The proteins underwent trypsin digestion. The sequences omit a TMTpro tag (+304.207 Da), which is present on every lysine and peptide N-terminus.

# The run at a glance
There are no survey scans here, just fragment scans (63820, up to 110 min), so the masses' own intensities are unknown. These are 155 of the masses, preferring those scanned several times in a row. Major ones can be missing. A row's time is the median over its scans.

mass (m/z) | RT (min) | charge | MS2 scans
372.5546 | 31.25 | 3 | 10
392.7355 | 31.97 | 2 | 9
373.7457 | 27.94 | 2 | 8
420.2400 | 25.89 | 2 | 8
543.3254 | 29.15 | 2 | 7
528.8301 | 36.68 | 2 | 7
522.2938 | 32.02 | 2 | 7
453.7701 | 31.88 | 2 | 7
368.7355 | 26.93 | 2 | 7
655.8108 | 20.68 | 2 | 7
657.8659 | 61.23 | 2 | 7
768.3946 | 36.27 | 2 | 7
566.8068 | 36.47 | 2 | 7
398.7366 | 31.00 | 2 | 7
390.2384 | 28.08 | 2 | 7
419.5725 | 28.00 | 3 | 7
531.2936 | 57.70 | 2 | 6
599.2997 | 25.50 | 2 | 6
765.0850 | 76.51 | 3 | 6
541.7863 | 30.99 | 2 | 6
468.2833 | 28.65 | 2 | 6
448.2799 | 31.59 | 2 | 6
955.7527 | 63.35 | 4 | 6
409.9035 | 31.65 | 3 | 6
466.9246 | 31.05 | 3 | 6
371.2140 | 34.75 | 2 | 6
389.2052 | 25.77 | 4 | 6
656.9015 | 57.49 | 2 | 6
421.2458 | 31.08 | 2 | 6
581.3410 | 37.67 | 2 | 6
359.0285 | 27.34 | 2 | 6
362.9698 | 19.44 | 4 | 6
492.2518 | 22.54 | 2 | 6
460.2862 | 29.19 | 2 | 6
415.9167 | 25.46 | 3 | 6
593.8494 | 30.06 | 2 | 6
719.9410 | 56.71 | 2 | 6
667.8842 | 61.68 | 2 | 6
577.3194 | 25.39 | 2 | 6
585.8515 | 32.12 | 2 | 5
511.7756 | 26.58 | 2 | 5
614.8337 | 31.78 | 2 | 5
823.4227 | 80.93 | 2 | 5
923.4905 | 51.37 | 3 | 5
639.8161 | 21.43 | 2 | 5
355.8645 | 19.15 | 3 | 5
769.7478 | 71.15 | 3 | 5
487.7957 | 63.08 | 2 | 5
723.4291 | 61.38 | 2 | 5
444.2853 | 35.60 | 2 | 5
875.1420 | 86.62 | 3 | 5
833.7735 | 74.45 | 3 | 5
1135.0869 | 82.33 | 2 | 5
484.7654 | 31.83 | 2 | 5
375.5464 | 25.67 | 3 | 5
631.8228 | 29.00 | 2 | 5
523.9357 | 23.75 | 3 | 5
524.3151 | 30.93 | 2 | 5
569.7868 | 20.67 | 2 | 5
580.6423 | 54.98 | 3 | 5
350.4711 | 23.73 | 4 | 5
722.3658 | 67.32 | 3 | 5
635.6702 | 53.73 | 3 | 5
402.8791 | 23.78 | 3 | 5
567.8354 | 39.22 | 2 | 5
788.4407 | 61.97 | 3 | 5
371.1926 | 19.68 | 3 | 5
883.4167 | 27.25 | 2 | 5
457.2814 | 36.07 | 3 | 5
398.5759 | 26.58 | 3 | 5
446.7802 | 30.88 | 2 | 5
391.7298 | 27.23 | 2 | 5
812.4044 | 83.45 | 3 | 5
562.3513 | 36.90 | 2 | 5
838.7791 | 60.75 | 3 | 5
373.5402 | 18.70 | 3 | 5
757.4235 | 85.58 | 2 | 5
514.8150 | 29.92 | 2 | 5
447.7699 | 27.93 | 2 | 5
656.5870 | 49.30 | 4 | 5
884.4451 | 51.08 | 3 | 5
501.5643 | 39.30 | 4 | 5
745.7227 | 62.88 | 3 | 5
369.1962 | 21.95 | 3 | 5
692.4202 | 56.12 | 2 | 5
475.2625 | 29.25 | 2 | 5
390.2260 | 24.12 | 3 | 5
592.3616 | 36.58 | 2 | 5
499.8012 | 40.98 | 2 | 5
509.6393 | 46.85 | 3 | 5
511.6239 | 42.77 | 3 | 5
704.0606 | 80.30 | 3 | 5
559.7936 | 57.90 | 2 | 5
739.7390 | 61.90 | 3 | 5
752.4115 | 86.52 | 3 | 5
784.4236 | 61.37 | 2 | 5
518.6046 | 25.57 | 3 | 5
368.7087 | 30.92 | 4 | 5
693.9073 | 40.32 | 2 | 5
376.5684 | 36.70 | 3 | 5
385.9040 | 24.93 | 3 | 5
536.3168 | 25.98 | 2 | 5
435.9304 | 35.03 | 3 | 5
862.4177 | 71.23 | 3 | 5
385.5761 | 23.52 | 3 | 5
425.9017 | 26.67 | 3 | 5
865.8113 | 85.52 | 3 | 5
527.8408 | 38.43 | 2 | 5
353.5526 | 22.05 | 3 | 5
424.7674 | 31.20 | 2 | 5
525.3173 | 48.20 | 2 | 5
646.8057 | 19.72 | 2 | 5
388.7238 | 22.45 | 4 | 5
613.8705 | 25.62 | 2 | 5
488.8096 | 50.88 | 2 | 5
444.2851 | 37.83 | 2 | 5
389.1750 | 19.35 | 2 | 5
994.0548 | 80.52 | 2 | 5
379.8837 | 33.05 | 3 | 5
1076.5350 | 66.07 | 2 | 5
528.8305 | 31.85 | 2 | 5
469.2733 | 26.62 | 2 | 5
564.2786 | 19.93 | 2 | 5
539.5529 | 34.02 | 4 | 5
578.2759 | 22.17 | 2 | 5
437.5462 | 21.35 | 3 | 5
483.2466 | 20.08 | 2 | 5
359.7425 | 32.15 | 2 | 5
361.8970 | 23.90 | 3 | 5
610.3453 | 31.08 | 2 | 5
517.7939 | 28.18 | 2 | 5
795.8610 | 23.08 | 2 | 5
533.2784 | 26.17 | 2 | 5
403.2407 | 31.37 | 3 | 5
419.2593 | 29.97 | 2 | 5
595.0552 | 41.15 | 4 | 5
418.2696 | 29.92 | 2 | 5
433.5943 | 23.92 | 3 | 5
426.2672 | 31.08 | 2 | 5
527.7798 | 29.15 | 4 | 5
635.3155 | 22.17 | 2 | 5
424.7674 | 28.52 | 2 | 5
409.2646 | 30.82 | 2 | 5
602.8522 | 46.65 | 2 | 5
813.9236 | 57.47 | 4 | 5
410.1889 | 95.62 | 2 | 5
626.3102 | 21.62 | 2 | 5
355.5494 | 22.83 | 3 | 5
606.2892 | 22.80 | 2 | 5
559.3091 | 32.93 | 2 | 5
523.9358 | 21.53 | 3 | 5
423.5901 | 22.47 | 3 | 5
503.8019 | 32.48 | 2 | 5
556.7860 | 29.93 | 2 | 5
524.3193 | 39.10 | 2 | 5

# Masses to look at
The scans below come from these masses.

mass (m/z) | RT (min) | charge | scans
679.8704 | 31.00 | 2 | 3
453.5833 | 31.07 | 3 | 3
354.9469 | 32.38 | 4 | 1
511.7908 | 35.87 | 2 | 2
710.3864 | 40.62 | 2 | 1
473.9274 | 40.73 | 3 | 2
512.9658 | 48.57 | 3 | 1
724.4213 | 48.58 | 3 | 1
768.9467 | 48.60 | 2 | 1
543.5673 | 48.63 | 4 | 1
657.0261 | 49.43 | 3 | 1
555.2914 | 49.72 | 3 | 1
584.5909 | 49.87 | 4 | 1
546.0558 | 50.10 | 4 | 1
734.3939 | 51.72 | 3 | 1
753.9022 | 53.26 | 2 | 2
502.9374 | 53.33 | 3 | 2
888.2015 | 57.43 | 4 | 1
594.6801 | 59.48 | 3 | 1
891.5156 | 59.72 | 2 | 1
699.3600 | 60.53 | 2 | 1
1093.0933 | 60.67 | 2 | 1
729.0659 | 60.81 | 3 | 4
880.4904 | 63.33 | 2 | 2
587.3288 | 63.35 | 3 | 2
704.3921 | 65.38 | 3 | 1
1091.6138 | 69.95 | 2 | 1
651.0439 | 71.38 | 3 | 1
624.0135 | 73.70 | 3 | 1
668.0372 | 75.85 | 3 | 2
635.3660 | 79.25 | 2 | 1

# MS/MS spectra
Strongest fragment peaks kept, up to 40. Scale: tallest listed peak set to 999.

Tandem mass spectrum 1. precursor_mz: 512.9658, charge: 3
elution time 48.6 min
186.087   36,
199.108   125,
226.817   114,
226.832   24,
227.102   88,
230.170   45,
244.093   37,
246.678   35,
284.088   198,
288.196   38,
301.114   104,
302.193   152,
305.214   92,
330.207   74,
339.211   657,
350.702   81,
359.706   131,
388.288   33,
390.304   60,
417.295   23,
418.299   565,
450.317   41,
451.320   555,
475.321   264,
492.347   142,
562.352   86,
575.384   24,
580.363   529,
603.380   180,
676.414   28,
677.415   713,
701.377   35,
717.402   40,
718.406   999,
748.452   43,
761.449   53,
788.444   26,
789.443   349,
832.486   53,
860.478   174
Fragment assignments:
718.406 b4
677.415 y3
339.211 y3²⁺
418.299 b1
451.320 y1
580.363 y2
789.443 b5
475.321 b2
603.380 b3
860.478 b6
199.108 int. PE-CO
301.114 int. GQD
305.214 intact tag
227.102 int. PE
562.352 y2-H2O
330.207 y3-H2O²⁺
390.304 a1
761.449 a5
832.486 a6
748.452 y4
244.093 int. QD
186.087 int. GQ
701.377 b4-NH3
575.384 a3
Leading candidate: LGQDAAPEK
Estimated confidence: 0.99

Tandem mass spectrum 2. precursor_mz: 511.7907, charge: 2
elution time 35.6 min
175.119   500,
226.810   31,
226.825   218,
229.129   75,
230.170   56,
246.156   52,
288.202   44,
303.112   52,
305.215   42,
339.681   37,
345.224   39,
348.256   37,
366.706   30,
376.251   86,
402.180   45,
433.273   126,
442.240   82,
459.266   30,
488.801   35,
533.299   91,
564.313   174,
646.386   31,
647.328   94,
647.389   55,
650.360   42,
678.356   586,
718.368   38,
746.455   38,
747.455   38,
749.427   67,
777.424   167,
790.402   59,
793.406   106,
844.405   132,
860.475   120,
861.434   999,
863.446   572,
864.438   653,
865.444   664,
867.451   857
Fragment assignments:
678.356 b4
175.119 y1
564.313 b3
777.424 b5
433.273 b2
647.328 y6
376.251 b1
442.240 y4-NH3
229.129 y2-NH3
749.427 a5
303.112 int. GMN
246.156 y2
402.180 int. GMNV
650.360 a4
305.215 intact tag
345.224 y3
348.256 a1
459.266 y4
Leading candidate: AGMNVAR
Estimated confidence: 0.99

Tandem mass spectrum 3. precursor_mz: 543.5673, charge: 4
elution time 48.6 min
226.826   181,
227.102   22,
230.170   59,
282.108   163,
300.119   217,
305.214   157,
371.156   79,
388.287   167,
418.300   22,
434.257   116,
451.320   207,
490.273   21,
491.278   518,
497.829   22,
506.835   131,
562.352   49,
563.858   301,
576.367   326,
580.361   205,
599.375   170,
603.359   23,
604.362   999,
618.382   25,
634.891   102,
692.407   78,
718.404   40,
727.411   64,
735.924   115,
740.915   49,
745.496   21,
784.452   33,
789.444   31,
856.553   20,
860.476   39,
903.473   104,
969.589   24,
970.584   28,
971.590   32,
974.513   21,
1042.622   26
Fragment assignments:
604.362 b3
491.278 b2
576.367 a3
563.858 y4²⁺
300.119 int. PSD
451.320 y1
580.361 y2
599.375 y5²⁺
282.108 int. PSD-H2O
305.214 intact tag
506.835 y3²⁺
434.257 b1
735.924 y8²⁺
903.473 b6
634.891 y6²⁺
371.156 int. PSDA
692.407 y7²⁺
727.411 y8-NH3²⁺
562.352 y2-H2O
784.452 y9²⁺
497.829 y3-H2O²⁺
974.513 b7
Leading candidate: EGLPSDAANKEK
Estimated confidence: 0.99

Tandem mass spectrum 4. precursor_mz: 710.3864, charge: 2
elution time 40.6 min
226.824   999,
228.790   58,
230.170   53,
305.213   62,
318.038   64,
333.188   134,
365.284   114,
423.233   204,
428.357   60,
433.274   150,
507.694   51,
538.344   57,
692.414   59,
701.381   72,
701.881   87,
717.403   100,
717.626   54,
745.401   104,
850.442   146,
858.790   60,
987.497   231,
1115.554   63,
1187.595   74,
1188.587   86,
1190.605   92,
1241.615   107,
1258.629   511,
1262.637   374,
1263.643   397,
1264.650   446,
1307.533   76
Fragment assignments:
987.497 y8
423.233 b4²⁺
433.274 b1
850.442 y7
333.188 y3
717.403 b3
701.881 precursor-H2O²⁺ M+1
701.381 precursor-H2O²⁺
305.213 intact tag
Leading candidate: QHFQIESAR
Estimated confidence: 0.98

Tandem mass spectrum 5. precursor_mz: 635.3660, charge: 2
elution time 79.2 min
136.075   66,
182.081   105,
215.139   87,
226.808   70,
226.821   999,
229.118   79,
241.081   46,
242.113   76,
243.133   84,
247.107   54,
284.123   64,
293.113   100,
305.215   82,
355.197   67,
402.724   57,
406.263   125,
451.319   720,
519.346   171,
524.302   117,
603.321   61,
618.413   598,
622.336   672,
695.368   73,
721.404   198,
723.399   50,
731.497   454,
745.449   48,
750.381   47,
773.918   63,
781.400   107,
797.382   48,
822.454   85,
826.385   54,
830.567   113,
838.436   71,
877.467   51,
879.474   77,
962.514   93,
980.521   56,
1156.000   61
Fragment assignments:
618.413 b3
731.497 b4
519.346 b2
406.263 b1
830.567 b5
182.081 y1
293.113 y2-H2O
305.215 intact tag
136.075 imm. Y
Leading candidate: TIVIVEEY
Estimated confidence: 0.85

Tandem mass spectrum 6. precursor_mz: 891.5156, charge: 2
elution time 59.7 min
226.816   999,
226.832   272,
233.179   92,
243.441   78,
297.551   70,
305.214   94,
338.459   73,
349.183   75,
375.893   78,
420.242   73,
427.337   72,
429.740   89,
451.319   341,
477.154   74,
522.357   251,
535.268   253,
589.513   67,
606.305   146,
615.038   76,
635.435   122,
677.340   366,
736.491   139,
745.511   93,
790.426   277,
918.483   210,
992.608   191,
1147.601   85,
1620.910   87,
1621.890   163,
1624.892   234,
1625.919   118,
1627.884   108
Fragment assignments:
677.340 b4
451.319 y1
790.426 b5
535.268 b2
522.357 y2
918.483 b6
992.608 y6
606.305 b3
736.491 y4
635.435 y3
305.214 intact tag
1147.601 b8
420.242 b1
Leading candidate: DDAAIQQTLAK
Estimated confidence: 0.99

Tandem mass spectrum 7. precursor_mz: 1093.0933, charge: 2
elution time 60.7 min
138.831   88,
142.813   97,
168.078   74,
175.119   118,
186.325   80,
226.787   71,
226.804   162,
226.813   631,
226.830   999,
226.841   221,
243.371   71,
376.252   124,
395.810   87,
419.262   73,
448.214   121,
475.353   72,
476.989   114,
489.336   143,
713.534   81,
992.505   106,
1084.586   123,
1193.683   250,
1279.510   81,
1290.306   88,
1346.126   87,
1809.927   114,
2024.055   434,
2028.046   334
Fragment assignments:
1193.683 y8
489.336 b2
376.252 b1
1084.586 precursor-NH3²⁺
448.214 y4
175.119 y1
1809.927 y14
992.505 b7
Leading candidate: ALMAEGDKAIEGTDR
Estimated confidence: 0.90

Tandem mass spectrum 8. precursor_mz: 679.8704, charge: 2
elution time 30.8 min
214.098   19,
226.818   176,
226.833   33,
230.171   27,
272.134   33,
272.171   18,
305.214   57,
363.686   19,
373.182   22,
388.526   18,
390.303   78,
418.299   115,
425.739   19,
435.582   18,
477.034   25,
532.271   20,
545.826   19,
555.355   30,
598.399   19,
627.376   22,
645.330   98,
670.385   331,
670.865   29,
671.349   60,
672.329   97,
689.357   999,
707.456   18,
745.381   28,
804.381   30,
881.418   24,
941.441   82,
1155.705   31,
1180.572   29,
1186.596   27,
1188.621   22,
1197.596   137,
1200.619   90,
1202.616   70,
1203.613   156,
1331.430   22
Fragment assignments:
689.357 y6
670.385 b3
418.299 b1
672.329 y6-NH3
941.441 y8
390.303 a1
671.349 precursor-NH3²⁺
305.214 intact tag
272.134 y2-NH3
555.355 b2
804.381 y7
670.865 precursor-H2O²⁺
373.182 y3-NH3
425.739 b5-H2O²⁺
Leading candidate: IHDPTTTNR
Estimated confidence: 0.90

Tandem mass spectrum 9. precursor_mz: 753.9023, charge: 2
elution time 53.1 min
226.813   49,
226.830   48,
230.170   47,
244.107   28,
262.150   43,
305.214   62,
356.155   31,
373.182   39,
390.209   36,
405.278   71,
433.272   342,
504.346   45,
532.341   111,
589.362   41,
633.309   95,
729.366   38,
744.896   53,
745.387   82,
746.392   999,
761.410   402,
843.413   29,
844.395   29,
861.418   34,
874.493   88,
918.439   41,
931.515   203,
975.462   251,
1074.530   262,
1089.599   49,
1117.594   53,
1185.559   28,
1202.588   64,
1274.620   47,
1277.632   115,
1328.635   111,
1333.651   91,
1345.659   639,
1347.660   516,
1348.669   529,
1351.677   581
Fragment assignments:
746.392 y6
761.410 b5
433.272 b1
1074.530 y10
975.462 y9
931.515 b7
532.341 b2
633.309 y5
874.493 b6
745.387 precursor-NH3²⁺
405.278 a1
305.214 intact tag
1117.594 b8
744.896 precursor-H2O²⁺
1089.599 a8
504.346 a2
262.150 y2
918.439 y8
589.362 b3
373.182 y3-NH3
729.366 y6-NH3
390.209 y3
861.418 y7
843.413 y7-H2O
844.395 y7-NH3
244.107 int. GW
Leading candidate: QVGGDIGWQSR
Estimated confidence: 0.99

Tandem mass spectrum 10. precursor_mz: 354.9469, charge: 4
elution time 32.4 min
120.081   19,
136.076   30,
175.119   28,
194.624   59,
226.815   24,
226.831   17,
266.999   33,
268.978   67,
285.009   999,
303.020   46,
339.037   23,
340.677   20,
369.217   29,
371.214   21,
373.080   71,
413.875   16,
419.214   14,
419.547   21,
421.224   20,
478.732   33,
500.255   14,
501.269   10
Fragment assignments:
194.624 y3²⁺
478.732 y7²⁺
136.076 imm. Y
369.217 b3²⁺
175.119 y1
371.214 y3-NH3
340.677 y5²⁺
120.081 imm. F
500.255 y4-NH3
Leading candidate: RFEYEGRR
Estimated confidence: 0.99

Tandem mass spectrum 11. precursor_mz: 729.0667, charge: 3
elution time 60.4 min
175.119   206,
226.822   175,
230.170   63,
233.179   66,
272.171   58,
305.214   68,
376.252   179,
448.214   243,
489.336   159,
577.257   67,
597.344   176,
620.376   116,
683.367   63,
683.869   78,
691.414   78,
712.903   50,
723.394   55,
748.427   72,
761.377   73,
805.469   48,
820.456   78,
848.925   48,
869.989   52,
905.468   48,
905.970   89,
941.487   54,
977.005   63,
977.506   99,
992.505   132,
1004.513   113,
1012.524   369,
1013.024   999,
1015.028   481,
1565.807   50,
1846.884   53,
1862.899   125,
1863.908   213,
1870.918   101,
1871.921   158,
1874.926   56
The same neutral mass as scan 7, in a different charge state and at about the same time. Shared peaks include scan 7's b1, b2, b7, y1 and y4.
Fragment assignments:
448.214 y4
175.119 y1
376.252 b1
597.344 y8²⁺
489.336 b2
992.505 b7
620.376 b3
905.970 y14²⁺ M+1
691.414 b4
683.869 y10²⁺ M+1
820.456 b5
761.377 y7
748.427 b9²⁺
305.214 intact tag
577.257 y5
683.367 y10²⁺
723.394 precursor-NH3³⁺
712.903 b8²⁺
1565.807 y12
905.468 y14²⁺
848.925 y13²⁺
Leading candidate: ALMAEGDKAIEGTDR
Estimated confidence: 0.99

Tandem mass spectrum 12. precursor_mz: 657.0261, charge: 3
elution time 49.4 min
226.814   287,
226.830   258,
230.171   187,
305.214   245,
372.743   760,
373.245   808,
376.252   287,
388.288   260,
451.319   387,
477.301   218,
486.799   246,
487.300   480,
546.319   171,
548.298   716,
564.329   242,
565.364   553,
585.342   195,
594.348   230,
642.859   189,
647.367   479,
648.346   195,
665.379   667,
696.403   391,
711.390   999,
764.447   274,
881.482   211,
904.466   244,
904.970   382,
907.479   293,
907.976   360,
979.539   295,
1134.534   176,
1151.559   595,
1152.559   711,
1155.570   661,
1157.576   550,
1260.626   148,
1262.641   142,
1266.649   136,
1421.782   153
Fragment assignments:
711.390 y9²⁺
548.298 b3
979.539 y5
376.252 b1
305.214 intact tag
1421.782 y9
Leading candidate: AGDPMTLQEKDR
Estimated confidence: 0.35

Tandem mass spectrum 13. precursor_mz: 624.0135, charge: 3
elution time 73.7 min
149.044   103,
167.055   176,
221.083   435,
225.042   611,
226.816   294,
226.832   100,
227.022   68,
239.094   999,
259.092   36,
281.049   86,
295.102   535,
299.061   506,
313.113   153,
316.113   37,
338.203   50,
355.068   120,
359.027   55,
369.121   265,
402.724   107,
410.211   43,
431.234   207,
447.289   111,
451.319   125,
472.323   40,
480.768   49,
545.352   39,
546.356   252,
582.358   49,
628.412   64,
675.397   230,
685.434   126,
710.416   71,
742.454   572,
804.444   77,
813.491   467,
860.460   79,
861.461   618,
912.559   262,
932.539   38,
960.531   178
Fragment assignments:
451.319 y1
Leading candidate: EGAQEALAMVDK
Estimated confidence: 0.40
Other candidates: AGLGGEGNGRGMGK with an M+1 precursor (prob. 0.10)
The fragments do not clearly separate these candidates.

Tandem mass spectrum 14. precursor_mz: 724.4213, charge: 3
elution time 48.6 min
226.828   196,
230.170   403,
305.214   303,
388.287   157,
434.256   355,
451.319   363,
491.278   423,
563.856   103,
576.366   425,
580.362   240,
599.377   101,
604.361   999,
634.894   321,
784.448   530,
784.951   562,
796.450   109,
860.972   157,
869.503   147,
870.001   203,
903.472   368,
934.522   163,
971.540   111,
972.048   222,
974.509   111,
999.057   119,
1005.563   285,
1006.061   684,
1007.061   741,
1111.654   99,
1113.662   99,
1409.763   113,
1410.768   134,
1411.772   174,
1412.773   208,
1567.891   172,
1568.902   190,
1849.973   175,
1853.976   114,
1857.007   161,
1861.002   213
Same neutral mass as scan 3, in a different charge state and at about the same time. The peaks in common include that scan's b6, b7, y1, y2, y4²⁺, y5²⁺, y6²⁺ and y9²⁺.
Fragment assignments:
604.361 b3
784.951 y9²⁺ M+1
784.448 y9²⁺
576.366 a3
491.278 b2
903.472 b6
451.319 y1
434.256 b1
634.894 y6²⁺
305.214 intact tag
580.362 y2
870.001 y11²⁺ M+1
1568.902 y9 M+1
1567.891 y9
860.972 b11²⁺
869.503 y11²⁺
974.509 b7
796.450 b10²⁺
563.856 y4²⁺
599.377 y5²⁺
Leading candidate: EGLPSDAANKEK
Estimated confidence: 0.99

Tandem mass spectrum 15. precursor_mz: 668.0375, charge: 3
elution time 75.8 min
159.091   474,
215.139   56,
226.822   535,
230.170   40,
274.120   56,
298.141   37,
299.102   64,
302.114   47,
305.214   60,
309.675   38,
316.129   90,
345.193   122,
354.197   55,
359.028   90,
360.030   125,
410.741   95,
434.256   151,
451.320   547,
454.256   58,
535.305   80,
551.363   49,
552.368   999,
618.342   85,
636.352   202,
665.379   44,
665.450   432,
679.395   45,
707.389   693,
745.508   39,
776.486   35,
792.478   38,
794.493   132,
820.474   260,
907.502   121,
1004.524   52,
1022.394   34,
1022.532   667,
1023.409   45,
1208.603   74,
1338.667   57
Fragment assignments:
552.368 y2
707.389 b4
1022.532 b7
451.320 y1
159.091 imm. W
665.450 y3
820.474 b5
636.352 b3
434.256 b1
794.493 y4
907.502 b6
316.129 int. WE
618.342 b3-H2O
535.305 b2
1208.603 b8
305.214 intact tag
215.139 int. IT
274.120 int. DW-CO
1004.524 b7-H2O
302.114 int. DW
679.395 a4
792.478 a5
776.486 y4-H2O
Leading candidate: ETTALSDWEITK
Estimated confidence: 0.99

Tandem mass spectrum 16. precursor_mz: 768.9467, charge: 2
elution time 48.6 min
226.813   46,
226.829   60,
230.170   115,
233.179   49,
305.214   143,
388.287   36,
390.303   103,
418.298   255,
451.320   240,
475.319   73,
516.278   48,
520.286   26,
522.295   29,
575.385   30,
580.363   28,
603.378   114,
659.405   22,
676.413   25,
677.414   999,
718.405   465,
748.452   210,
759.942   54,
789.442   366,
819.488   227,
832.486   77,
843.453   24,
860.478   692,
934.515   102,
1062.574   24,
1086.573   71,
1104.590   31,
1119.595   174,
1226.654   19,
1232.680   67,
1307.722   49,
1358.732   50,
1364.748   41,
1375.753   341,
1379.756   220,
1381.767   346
Same neutral mass as scan 1, in a different charge state and at about the same time. Shared peaks include that scan's b3, b4, b5, b6, y1, y2, y3 and y4.
Fragment assignments:
677.414 y3
860.478 b6
718.405 b4
789.442 b5
418.298 b1
451.320 y1
819.488 y5
748.452 y4
1119.595 y8
305.214 intact tag
603.378 b3
390.303 a1
934.515 y6
832.486 a6
475.319 b2
1086.573 b8
759.942 precursor-H2O²⁺
575.385 a3
580.363 y2
1062.574 y7
843.453 b6-NH3
659.405 y3-H2O
Leading candidate: LGQDAAPEK
Estimated confidence: 0.99

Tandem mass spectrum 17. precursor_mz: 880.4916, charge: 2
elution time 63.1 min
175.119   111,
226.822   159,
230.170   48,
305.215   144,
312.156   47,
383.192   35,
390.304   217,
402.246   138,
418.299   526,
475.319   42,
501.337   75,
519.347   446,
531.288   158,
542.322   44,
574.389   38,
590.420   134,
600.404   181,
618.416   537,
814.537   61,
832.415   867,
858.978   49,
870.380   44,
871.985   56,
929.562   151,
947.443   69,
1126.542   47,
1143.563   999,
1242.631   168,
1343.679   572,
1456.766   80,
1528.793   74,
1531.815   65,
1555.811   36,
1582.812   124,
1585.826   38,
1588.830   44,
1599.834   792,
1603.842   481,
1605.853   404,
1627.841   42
Fragment assignments:
832.415 y7
618.416 b3
418.299 b1
519.347 b2
390.304 a1
600.404 b3-H2O
531.288 y4
305.215 intact tag
402.246 y3
590.420 a3
175.119 y1
501.337 b2-H2O
814.537 b5
871.985 precursor-NH3²⁺
Leading candidate: ITVPVNATEEQVR
Estimated confidence: 0.85

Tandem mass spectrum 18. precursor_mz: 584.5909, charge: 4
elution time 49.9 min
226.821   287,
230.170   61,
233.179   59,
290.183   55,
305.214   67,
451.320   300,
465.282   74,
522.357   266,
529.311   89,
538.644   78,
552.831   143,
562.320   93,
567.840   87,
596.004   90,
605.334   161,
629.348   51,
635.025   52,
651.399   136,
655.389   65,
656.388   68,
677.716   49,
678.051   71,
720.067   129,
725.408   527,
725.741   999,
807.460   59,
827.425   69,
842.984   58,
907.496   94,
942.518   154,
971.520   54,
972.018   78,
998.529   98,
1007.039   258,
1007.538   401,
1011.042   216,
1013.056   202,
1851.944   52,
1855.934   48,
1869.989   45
Fragment assignments:
451.320 y1
522.357 y2
605.334 b10³⁺
942.518 y6
651.399 y3
907.496 b10²⁺
562.320 b9³⁺
567.840 b4-NH3²⁺
538.644 b8³⁺
465.282 b6³⁺
305.214 intact tag
807.460 b8²⁺
842.984 b9²⁺
Leading candidate: EREKLEGYAEAK
Estimated confidence: 0.90

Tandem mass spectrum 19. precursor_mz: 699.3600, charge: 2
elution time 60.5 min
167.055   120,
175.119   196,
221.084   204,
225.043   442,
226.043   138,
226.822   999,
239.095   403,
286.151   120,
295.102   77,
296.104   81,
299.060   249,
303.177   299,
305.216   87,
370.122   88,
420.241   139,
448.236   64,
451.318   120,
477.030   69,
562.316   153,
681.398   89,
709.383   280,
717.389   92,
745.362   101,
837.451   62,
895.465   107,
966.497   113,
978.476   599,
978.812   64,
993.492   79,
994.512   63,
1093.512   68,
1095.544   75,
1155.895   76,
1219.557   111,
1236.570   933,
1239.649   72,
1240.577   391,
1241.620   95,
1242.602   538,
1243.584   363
Fragment assignments:
978.476 y8
303.177 y2
709.383 b4
175.119 y1
562.316 b3
420.241 b1
286.151 y2-NH3
966.497 b6
895.465 b5
305.216 intact tag
1095.544 b7
Leading candidate: DAAFWAEQR
Estimated confidence: 0.99

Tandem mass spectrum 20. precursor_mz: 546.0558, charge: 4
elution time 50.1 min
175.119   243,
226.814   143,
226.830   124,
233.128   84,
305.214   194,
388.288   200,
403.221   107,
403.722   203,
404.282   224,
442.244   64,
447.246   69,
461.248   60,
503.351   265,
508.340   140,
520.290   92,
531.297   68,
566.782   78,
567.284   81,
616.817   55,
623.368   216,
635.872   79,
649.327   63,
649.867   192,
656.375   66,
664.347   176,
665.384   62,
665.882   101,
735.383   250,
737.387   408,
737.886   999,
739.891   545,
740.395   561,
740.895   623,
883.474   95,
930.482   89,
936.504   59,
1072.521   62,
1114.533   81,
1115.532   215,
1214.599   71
Fragment assignments:
735.383 b4
623.368 y3
305.214 intact tag
649.867 b6²⁺
664.347 b3
508.340 y2
442.244 y5²⁺
Leading candidate: ETEAMKPYN(+0.98)GK
Estimated confidence: 0.99

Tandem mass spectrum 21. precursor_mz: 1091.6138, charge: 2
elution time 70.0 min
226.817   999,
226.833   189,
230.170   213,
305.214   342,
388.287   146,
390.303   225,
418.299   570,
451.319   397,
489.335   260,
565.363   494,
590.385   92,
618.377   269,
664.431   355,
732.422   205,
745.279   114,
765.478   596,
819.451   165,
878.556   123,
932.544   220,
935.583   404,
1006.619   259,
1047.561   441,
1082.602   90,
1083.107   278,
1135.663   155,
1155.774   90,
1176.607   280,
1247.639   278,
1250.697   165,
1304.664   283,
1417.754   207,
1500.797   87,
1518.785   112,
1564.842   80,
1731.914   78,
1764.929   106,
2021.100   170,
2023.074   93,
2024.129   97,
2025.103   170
Fragment assignments:
765.478 y4
418.299 b1
565.363 y2
1047.561 b7
935.583 y6
451.319 y1
664.431 y3
305.214 intact tag
1304.664 b10
1176.607 b8
1083.107 precursor-NH3²⁺
1247.639 b9
618.377 b3
489.335 b2
1006.619 y7
390.303 a1
932.544 b6
1417.754 b11
732.422 b4
1250.697 y9
819.451 b5
1135.663 y8
878.556 y5
1518.785 b12
1764.929 y14
590.385 a3
1082.602 precursor-H2O²⁺
1500.797 b12-H2O
1564.842 y12
1731.914 b14
Leading candidate: LAENSLDEAGITVNK
Estimated confidence: 0.99

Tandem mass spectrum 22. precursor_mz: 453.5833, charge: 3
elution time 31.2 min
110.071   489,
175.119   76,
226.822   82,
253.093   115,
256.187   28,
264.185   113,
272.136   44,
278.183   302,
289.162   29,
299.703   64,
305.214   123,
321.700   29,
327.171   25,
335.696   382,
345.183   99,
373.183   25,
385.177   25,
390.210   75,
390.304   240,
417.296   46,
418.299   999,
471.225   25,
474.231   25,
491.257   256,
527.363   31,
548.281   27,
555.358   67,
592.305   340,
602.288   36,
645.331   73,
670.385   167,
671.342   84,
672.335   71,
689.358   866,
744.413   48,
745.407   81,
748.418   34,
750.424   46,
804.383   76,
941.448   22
The same neutral mass as scan 8, in a different charge state and at about the same time. Shared peaks include that scan's b1, b2, b3, y6, y7 and y8.
Fragment assignments:
418.299 b1
689.358 y6
110.071 imm. H
335.696 b3²⁺
592.305 y5
278.183 b2²⁺
491.257 y4
390.304 a1
670.385 b3
305.214 intact tag
253.093 int. HD
345.183 y6²⁺
671.342 y6-H2O
175.119 y1
804.383 y7
390.210 y3
672.335 y6-NH3
555.358 b2
272.136 y2-NH3
527.363 a2
289.162 y2
474.231 y4-NH3
373.183 y3-NH3
471.225 y8²⁺
941.448 y8
Leading candidate: IHDPTTTNR
Estimated confidence: 0.99

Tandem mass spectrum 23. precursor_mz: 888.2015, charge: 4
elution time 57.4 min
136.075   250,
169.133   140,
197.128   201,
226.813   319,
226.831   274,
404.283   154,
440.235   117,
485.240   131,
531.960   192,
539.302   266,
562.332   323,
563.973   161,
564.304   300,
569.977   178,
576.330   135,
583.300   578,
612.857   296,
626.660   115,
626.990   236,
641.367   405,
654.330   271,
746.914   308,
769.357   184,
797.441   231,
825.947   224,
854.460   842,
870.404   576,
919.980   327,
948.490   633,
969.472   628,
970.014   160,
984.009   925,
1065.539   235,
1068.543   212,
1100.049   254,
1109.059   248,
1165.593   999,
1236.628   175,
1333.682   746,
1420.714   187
Fragment assignments:
1165.593 y10
984.009 b15²⁺
854.460 b12²⁺
1333.682 y12
948.490 b14²⁺
969.472 y8
583.300 y10²⁺
870.404 y7
641.367 b7²⁺
919.980 b13²⁺
562.332 b5²⁺
746.914 b9²⁺
612.857 b6²⁺
654.330 y5
539.302 y4
1100.049 b17-H2O²⁺
136.075 imm. Y
1109.059 b17²⁺
1065.539 b16²⁺
797.441 b10²⁺
825.947 b11²⁺
1068.543 y9
197.128 int. PV
1420.714 y13
769.357 y6
1236.628 y11
404.283 b1
169.133 int. PV-CO
576.330 b3
485.240 y8²⁺
440.235 y3
Leading candidate: VGDKDTGPNTGGMGAYSPAPVVTDDVHQR
Estimated confidence: 0.99

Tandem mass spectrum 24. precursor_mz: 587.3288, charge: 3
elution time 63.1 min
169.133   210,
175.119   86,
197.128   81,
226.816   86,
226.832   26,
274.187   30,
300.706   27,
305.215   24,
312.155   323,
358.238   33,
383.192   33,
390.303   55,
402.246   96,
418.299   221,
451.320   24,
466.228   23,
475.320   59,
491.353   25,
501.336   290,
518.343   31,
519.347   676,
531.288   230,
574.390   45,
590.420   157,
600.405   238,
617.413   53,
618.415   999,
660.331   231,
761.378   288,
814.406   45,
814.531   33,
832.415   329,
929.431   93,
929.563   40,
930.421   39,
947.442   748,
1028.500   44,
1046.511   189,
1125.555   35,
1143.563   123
The same neutral mass as scan 17, in a different charge state and at about the same time. The peaks in common include scan 17's b1, b2, b3, b5, y1, y3, y4 and y7.
Fragment assignments:
618.415 b3
519.347 b2
832.415 y7
501.336 b2-H2O
761.378 y6
600.405 b3-H2O
660.331 y5
531.288 y4
418.299 b1
169.133 int. VP-CO
590.420 a3
402.246 y3
929.431 y8-NH3
175.119 y1
197.128 int. VP
390.303 a1
814.406 y7-H2O
1028.500 y9-NH3
1125.555 y10-NH3
814.531 b5
274.187 y2
491.353 a2
305.215 intact tag
Leading candidate: ITVPVNATEEQVR
Estimated confidence: 0.90

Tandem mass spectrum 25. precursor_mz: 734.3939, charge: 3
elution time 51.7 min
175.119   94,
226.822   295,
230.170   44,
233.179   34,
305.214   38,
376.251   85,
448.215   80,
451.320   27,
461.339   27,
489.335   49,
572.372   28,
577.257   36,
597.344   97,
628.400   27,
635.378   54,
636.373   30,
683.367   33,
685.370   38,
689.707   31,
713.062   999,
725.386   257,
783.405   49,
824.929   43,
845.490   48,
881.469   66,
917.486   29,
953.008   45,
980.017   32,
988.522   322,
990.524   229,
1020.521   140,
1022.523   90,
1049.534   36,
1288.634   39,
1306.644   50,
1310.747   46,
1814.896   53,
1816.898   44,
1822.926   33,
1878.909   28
Compared with scan 11, this peptide measures about 15.98 Da heavier. Recurring here: scan 11's b1, b2, y1, y4, y5, y8²⁺ and y10²⁺. Shifted by that mass: that scan's b3 to 636.373.
Fragment assignments:
713.062 precursor-CH4SO³⁺
597.344 y8²⁺
175.119 y1
376.251 b1
448.215 y4
489.335 b2
783.405 y12²⁺
305.214 intact tag
577.257 y5
683.367 y10²⁺
636.373 b3
572.372 b3-CH4SO
461.339 a2
Leading candidate: ALM(+15.99)AEGDKAIEGTDR
Estimated confidence: 0.99

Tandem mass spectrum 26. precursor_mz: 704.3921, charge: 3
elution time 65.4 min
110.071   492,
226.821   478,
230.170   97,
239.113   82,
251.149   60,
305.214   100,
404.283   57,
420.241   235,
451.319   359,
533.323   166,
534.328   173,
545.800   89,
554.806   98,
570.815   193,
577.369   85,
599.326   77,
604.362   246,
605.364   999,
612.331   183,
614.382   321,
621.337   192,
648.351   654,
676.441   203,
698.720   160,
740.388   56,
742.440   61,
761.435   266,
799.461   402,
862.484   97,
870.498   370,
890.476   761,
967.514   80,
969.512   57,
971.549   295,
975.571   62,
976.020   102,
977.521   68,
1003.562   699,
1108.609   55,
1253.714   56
Fragment assignments:
890.476 b5
1003.562 b6
648.351 b3
110.071 imm. H
799.461 y4
870.498 y5
451.319 y1
614.382 y2
971.549 y6
761.435 b4
420.241 b1
570.815 b7²⁺
621.337 b8²⁺
612.331 b8-H2O²⁺
533.323 b2
698.720 precursor-NH3³⁺
305.214 intact tag
554.806 y7²⁺
862.484 a5
545.800 y7-H2O²⁺
239.113 int. HT
975.571 a6
742.440 y3
251.149 int. LH
740.388 b11-H2O²⁺
1108.609 y7
Leading candidate: DIDIELHTAGQYK
Estimated confidence: 0.99

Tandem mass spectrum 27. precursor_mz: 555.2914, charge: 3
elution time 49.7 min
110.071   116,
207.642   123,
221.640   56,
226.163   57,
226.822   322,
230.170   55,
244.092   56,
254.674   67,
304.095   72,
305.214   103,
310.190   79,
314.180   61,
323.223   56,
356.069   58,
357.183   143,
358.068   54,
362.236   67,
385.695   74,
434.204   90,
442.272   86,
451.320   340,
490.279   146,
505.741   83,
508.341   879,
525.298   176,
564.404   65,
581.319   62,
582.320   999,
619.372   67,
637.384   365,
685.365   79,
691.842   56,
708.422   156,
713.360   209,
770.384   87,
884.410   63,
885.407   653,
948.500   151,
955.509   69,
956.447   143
Fragment assignments:
582.320 b3
508.341 y2
885.407 b6
637.384 y3
451.320 y1
713.360 b4
525.298 b2
708.422 y4
956.447 b7
305.214 intact tag
770.384 b5
310.190 y3-H2O²⁺
685.365 a4
304.095 int. MGD
254.674 y2²⁺
619.372 y3-H2O
362.236 b1
226.163 y1²⁺
244.092 int. GDA
Leading candidate: GYGMGDAAEGK
Estimated confidence: 0.99

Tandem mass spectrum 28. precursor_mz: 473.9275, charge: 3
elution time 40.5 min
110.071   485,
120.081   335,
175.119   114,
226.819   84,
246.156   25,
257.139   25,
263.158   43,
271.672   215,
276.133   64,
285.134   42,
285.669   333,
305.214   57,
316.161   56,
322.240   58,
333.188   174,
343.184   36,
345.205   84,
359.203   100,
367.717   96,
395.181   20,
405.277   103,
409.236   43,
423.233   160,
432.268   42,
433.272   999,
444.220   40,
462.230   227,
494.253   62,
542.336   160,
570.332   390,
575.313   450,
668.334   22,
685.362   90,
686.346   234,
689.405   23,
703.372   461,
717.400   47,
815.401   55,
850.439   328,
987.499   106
Same neutral mass as scan 4, in a different charge state and at about the same time. Recurring here: scan 4's b1, b3, b4²⁺, y3, y7 and y8.
Fragment assignments:
433.272 b1
110.071 imm. H
703.372 y6
575.313 y5
570.332 b2
120.081 imm. F
285.669 b2²⁺
850.439 y7
686.346 y6-NH3
462.230 y4
333.188 y3
542.336 a2
423.233 b4²⁺
175.119 y1
987.499 y8
405.277 a1
359.203 b3²⁺
685.362 y6-H2O
276.133 int. FQ
494.253 y8²⁺
305.214 intact tag
316.161 y3-NH3
717.400 b3
285.134 int. HF
444.220 y4-H2O
343.184 y6-H2O²⁺
246.156 y2
257.139 int. HF-CO
689.405 a3
Leading candidate: QHFQIESAR
Estimated confidence: 0.99

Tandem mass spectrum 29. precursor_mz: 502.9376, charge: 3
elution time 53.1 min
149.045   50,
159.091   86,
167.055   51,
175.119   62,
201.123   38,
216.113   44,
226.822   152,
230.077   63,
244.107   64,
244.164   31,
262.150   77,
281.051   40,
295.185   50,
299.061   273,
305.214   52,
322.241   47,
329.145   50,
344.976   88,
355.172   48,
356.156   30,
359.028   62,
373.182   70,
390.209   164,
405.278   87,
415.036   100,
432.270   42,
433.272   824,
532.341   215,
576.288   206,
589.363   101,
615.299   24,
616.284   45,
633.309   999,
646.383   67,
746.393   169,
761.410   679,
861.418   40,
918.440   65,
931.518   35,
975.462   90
Same neutral mass as scan 9, at another charge and at about the same time. Shared peaks include scan 9's b7, y2, y3, y5, y6, y7, y8 and y9.
Fragment assignments:
633.309 y5
433.272 b1
761.410 b5
532.341 b2
576.288 y4
746.393 y6
390.209 y3
589.363 b3
975.462 y9
405.278 a1
159.091 imm. W
262.150 y2
373.182 y3-NH3
646.383 b4
918.440 y8
244.107 int. GW
230.077 int. GGD
175.119 y1
305.214 intact tag
329.145 int. VGGD
616.284 y5-NH3
216.113 int. GW-CO
861.418 y7
931.518 b7
615.299 y5-H2O
Leading candidate: QVGGDIGWQSR
Estimated confidence: 0.99

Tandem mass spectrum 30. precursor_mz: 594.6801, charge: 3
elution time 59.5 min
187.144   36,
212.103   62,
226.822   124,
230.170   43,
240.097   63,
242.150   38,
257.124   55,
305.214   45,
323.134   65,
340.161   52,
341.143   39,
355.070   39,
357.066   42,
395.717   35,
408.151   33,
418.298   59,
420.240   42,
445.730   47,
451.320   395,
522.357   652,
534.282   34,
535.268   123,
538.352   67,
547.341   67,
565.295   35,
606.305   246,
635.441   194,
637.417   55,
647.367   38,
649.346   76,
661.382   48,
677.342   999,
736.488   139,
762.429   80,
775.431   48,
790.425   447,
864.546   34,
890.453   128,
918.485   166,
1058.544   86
The same neutral mass as scan 6, at another charge and at about the same time. Recurring here: that scan's b3, b4, b5, b6, y1, y2, y3 and y4.
Fragment assignments:
677.342 b4
522.357 y2
790.425 b5
451.320 y1
606.305 b3
635.441 y3
918.485 b6
736.488 y4
535.268 b2
762.429 a5
649.346 a4
257.124 int. QQ
305.214 intact tag
420.240 b1
242.150 int. IQ
864.546 y5
Leading candidate: DDAAIQQTLAK
Estimated confidence: 0.99

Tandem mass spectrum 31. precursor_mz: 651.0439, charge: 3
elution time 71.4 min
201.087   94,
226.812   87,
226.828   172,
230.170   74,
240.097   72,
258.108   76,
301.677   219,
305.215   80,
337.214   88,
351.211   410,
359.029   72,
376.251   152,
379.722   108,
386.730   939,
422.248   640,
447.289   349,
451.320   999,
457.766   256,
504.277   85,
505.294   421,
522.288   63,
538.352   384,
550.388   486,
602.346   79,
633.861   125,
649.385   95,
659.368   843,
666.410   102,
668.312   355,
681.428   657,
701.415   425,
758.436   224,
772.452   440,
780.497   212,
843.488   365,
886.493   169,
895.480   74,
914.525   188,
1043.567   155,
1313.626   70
Fragment assignments:
451.320 y1
681.428 y3
550.388 y2
772.452 b5
701.415 b4
505.294 b2
843.488 b6
780.497 y4
914.525 b7
1043.567 b8
376.251 b1
201.087 int. AE
305.215 intact tag
602.346 b3
258.108 int. EQ
240.097 int. EQ-H2O
Leading candidate: AEPVAAAEQVMVK
Estimated confidence: 0.99

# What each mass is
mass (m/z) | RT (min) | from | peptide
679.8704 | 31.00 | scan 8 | IHDPTTTNR
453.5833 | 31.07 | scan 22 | IHDPTTTNR
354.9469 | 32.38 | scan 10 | RFEYEGRR
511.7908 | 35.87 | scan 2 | AGMNVAR
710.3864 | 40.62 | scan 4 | QHFQIESAR
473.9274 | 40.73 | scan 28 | QHFQIESAR
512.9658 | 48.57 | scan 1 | LGQDAAPEK
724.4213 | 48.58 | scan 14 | EGLPSDAANKEK
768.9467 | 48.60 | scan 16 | LGQDAAPEK
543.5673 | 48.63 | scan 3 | EGLPSDAANKEK
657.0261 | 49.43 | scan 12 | AGDPMTLQEKDR (only a guess)
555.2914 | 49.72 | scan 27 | GYGMGDAAEGK
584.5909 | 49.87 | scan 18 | EREKLEGYAEAK
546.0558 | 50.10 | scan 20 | ETEAMKPYN(+0.98)GK
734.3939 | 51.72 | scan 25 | ALM(+15.99)AEGDKAIEGTDR
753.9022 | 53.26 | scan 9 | QVGGDIGWQSR
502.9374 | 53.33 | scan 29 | QVGGDIGWQSR
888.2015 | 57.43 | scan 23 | VGDKDTGPNTGGMGAYSPAPVVTDDVHQR
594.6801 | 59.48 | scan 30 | DDAAIQQTLAK
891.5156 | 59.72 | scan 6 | DDAAIQQTLAK
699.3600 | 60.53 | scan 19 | DAAFWAEQR
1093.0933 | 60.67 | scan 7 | ALMAEGDKAIEGTDR
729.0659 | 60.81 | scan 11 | ALMAEGDKAIEGTDR
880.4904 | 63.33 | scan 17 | ITVPVNATEEQVR
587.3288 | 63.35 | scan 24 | ITVPVNATEEQVR
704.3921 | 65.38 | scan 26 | DIDIELHTAGQYK
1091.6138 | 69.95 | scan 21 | LAENSLDEAGITVNK
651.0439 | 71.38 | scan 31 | AEPVAAAEQVMVK
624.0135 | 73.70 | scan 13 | EGAQEALAMVDK (only a guess)
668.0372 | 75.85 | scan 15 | ETTALSDWEITK
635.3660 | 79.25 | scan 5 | TIVIVEEY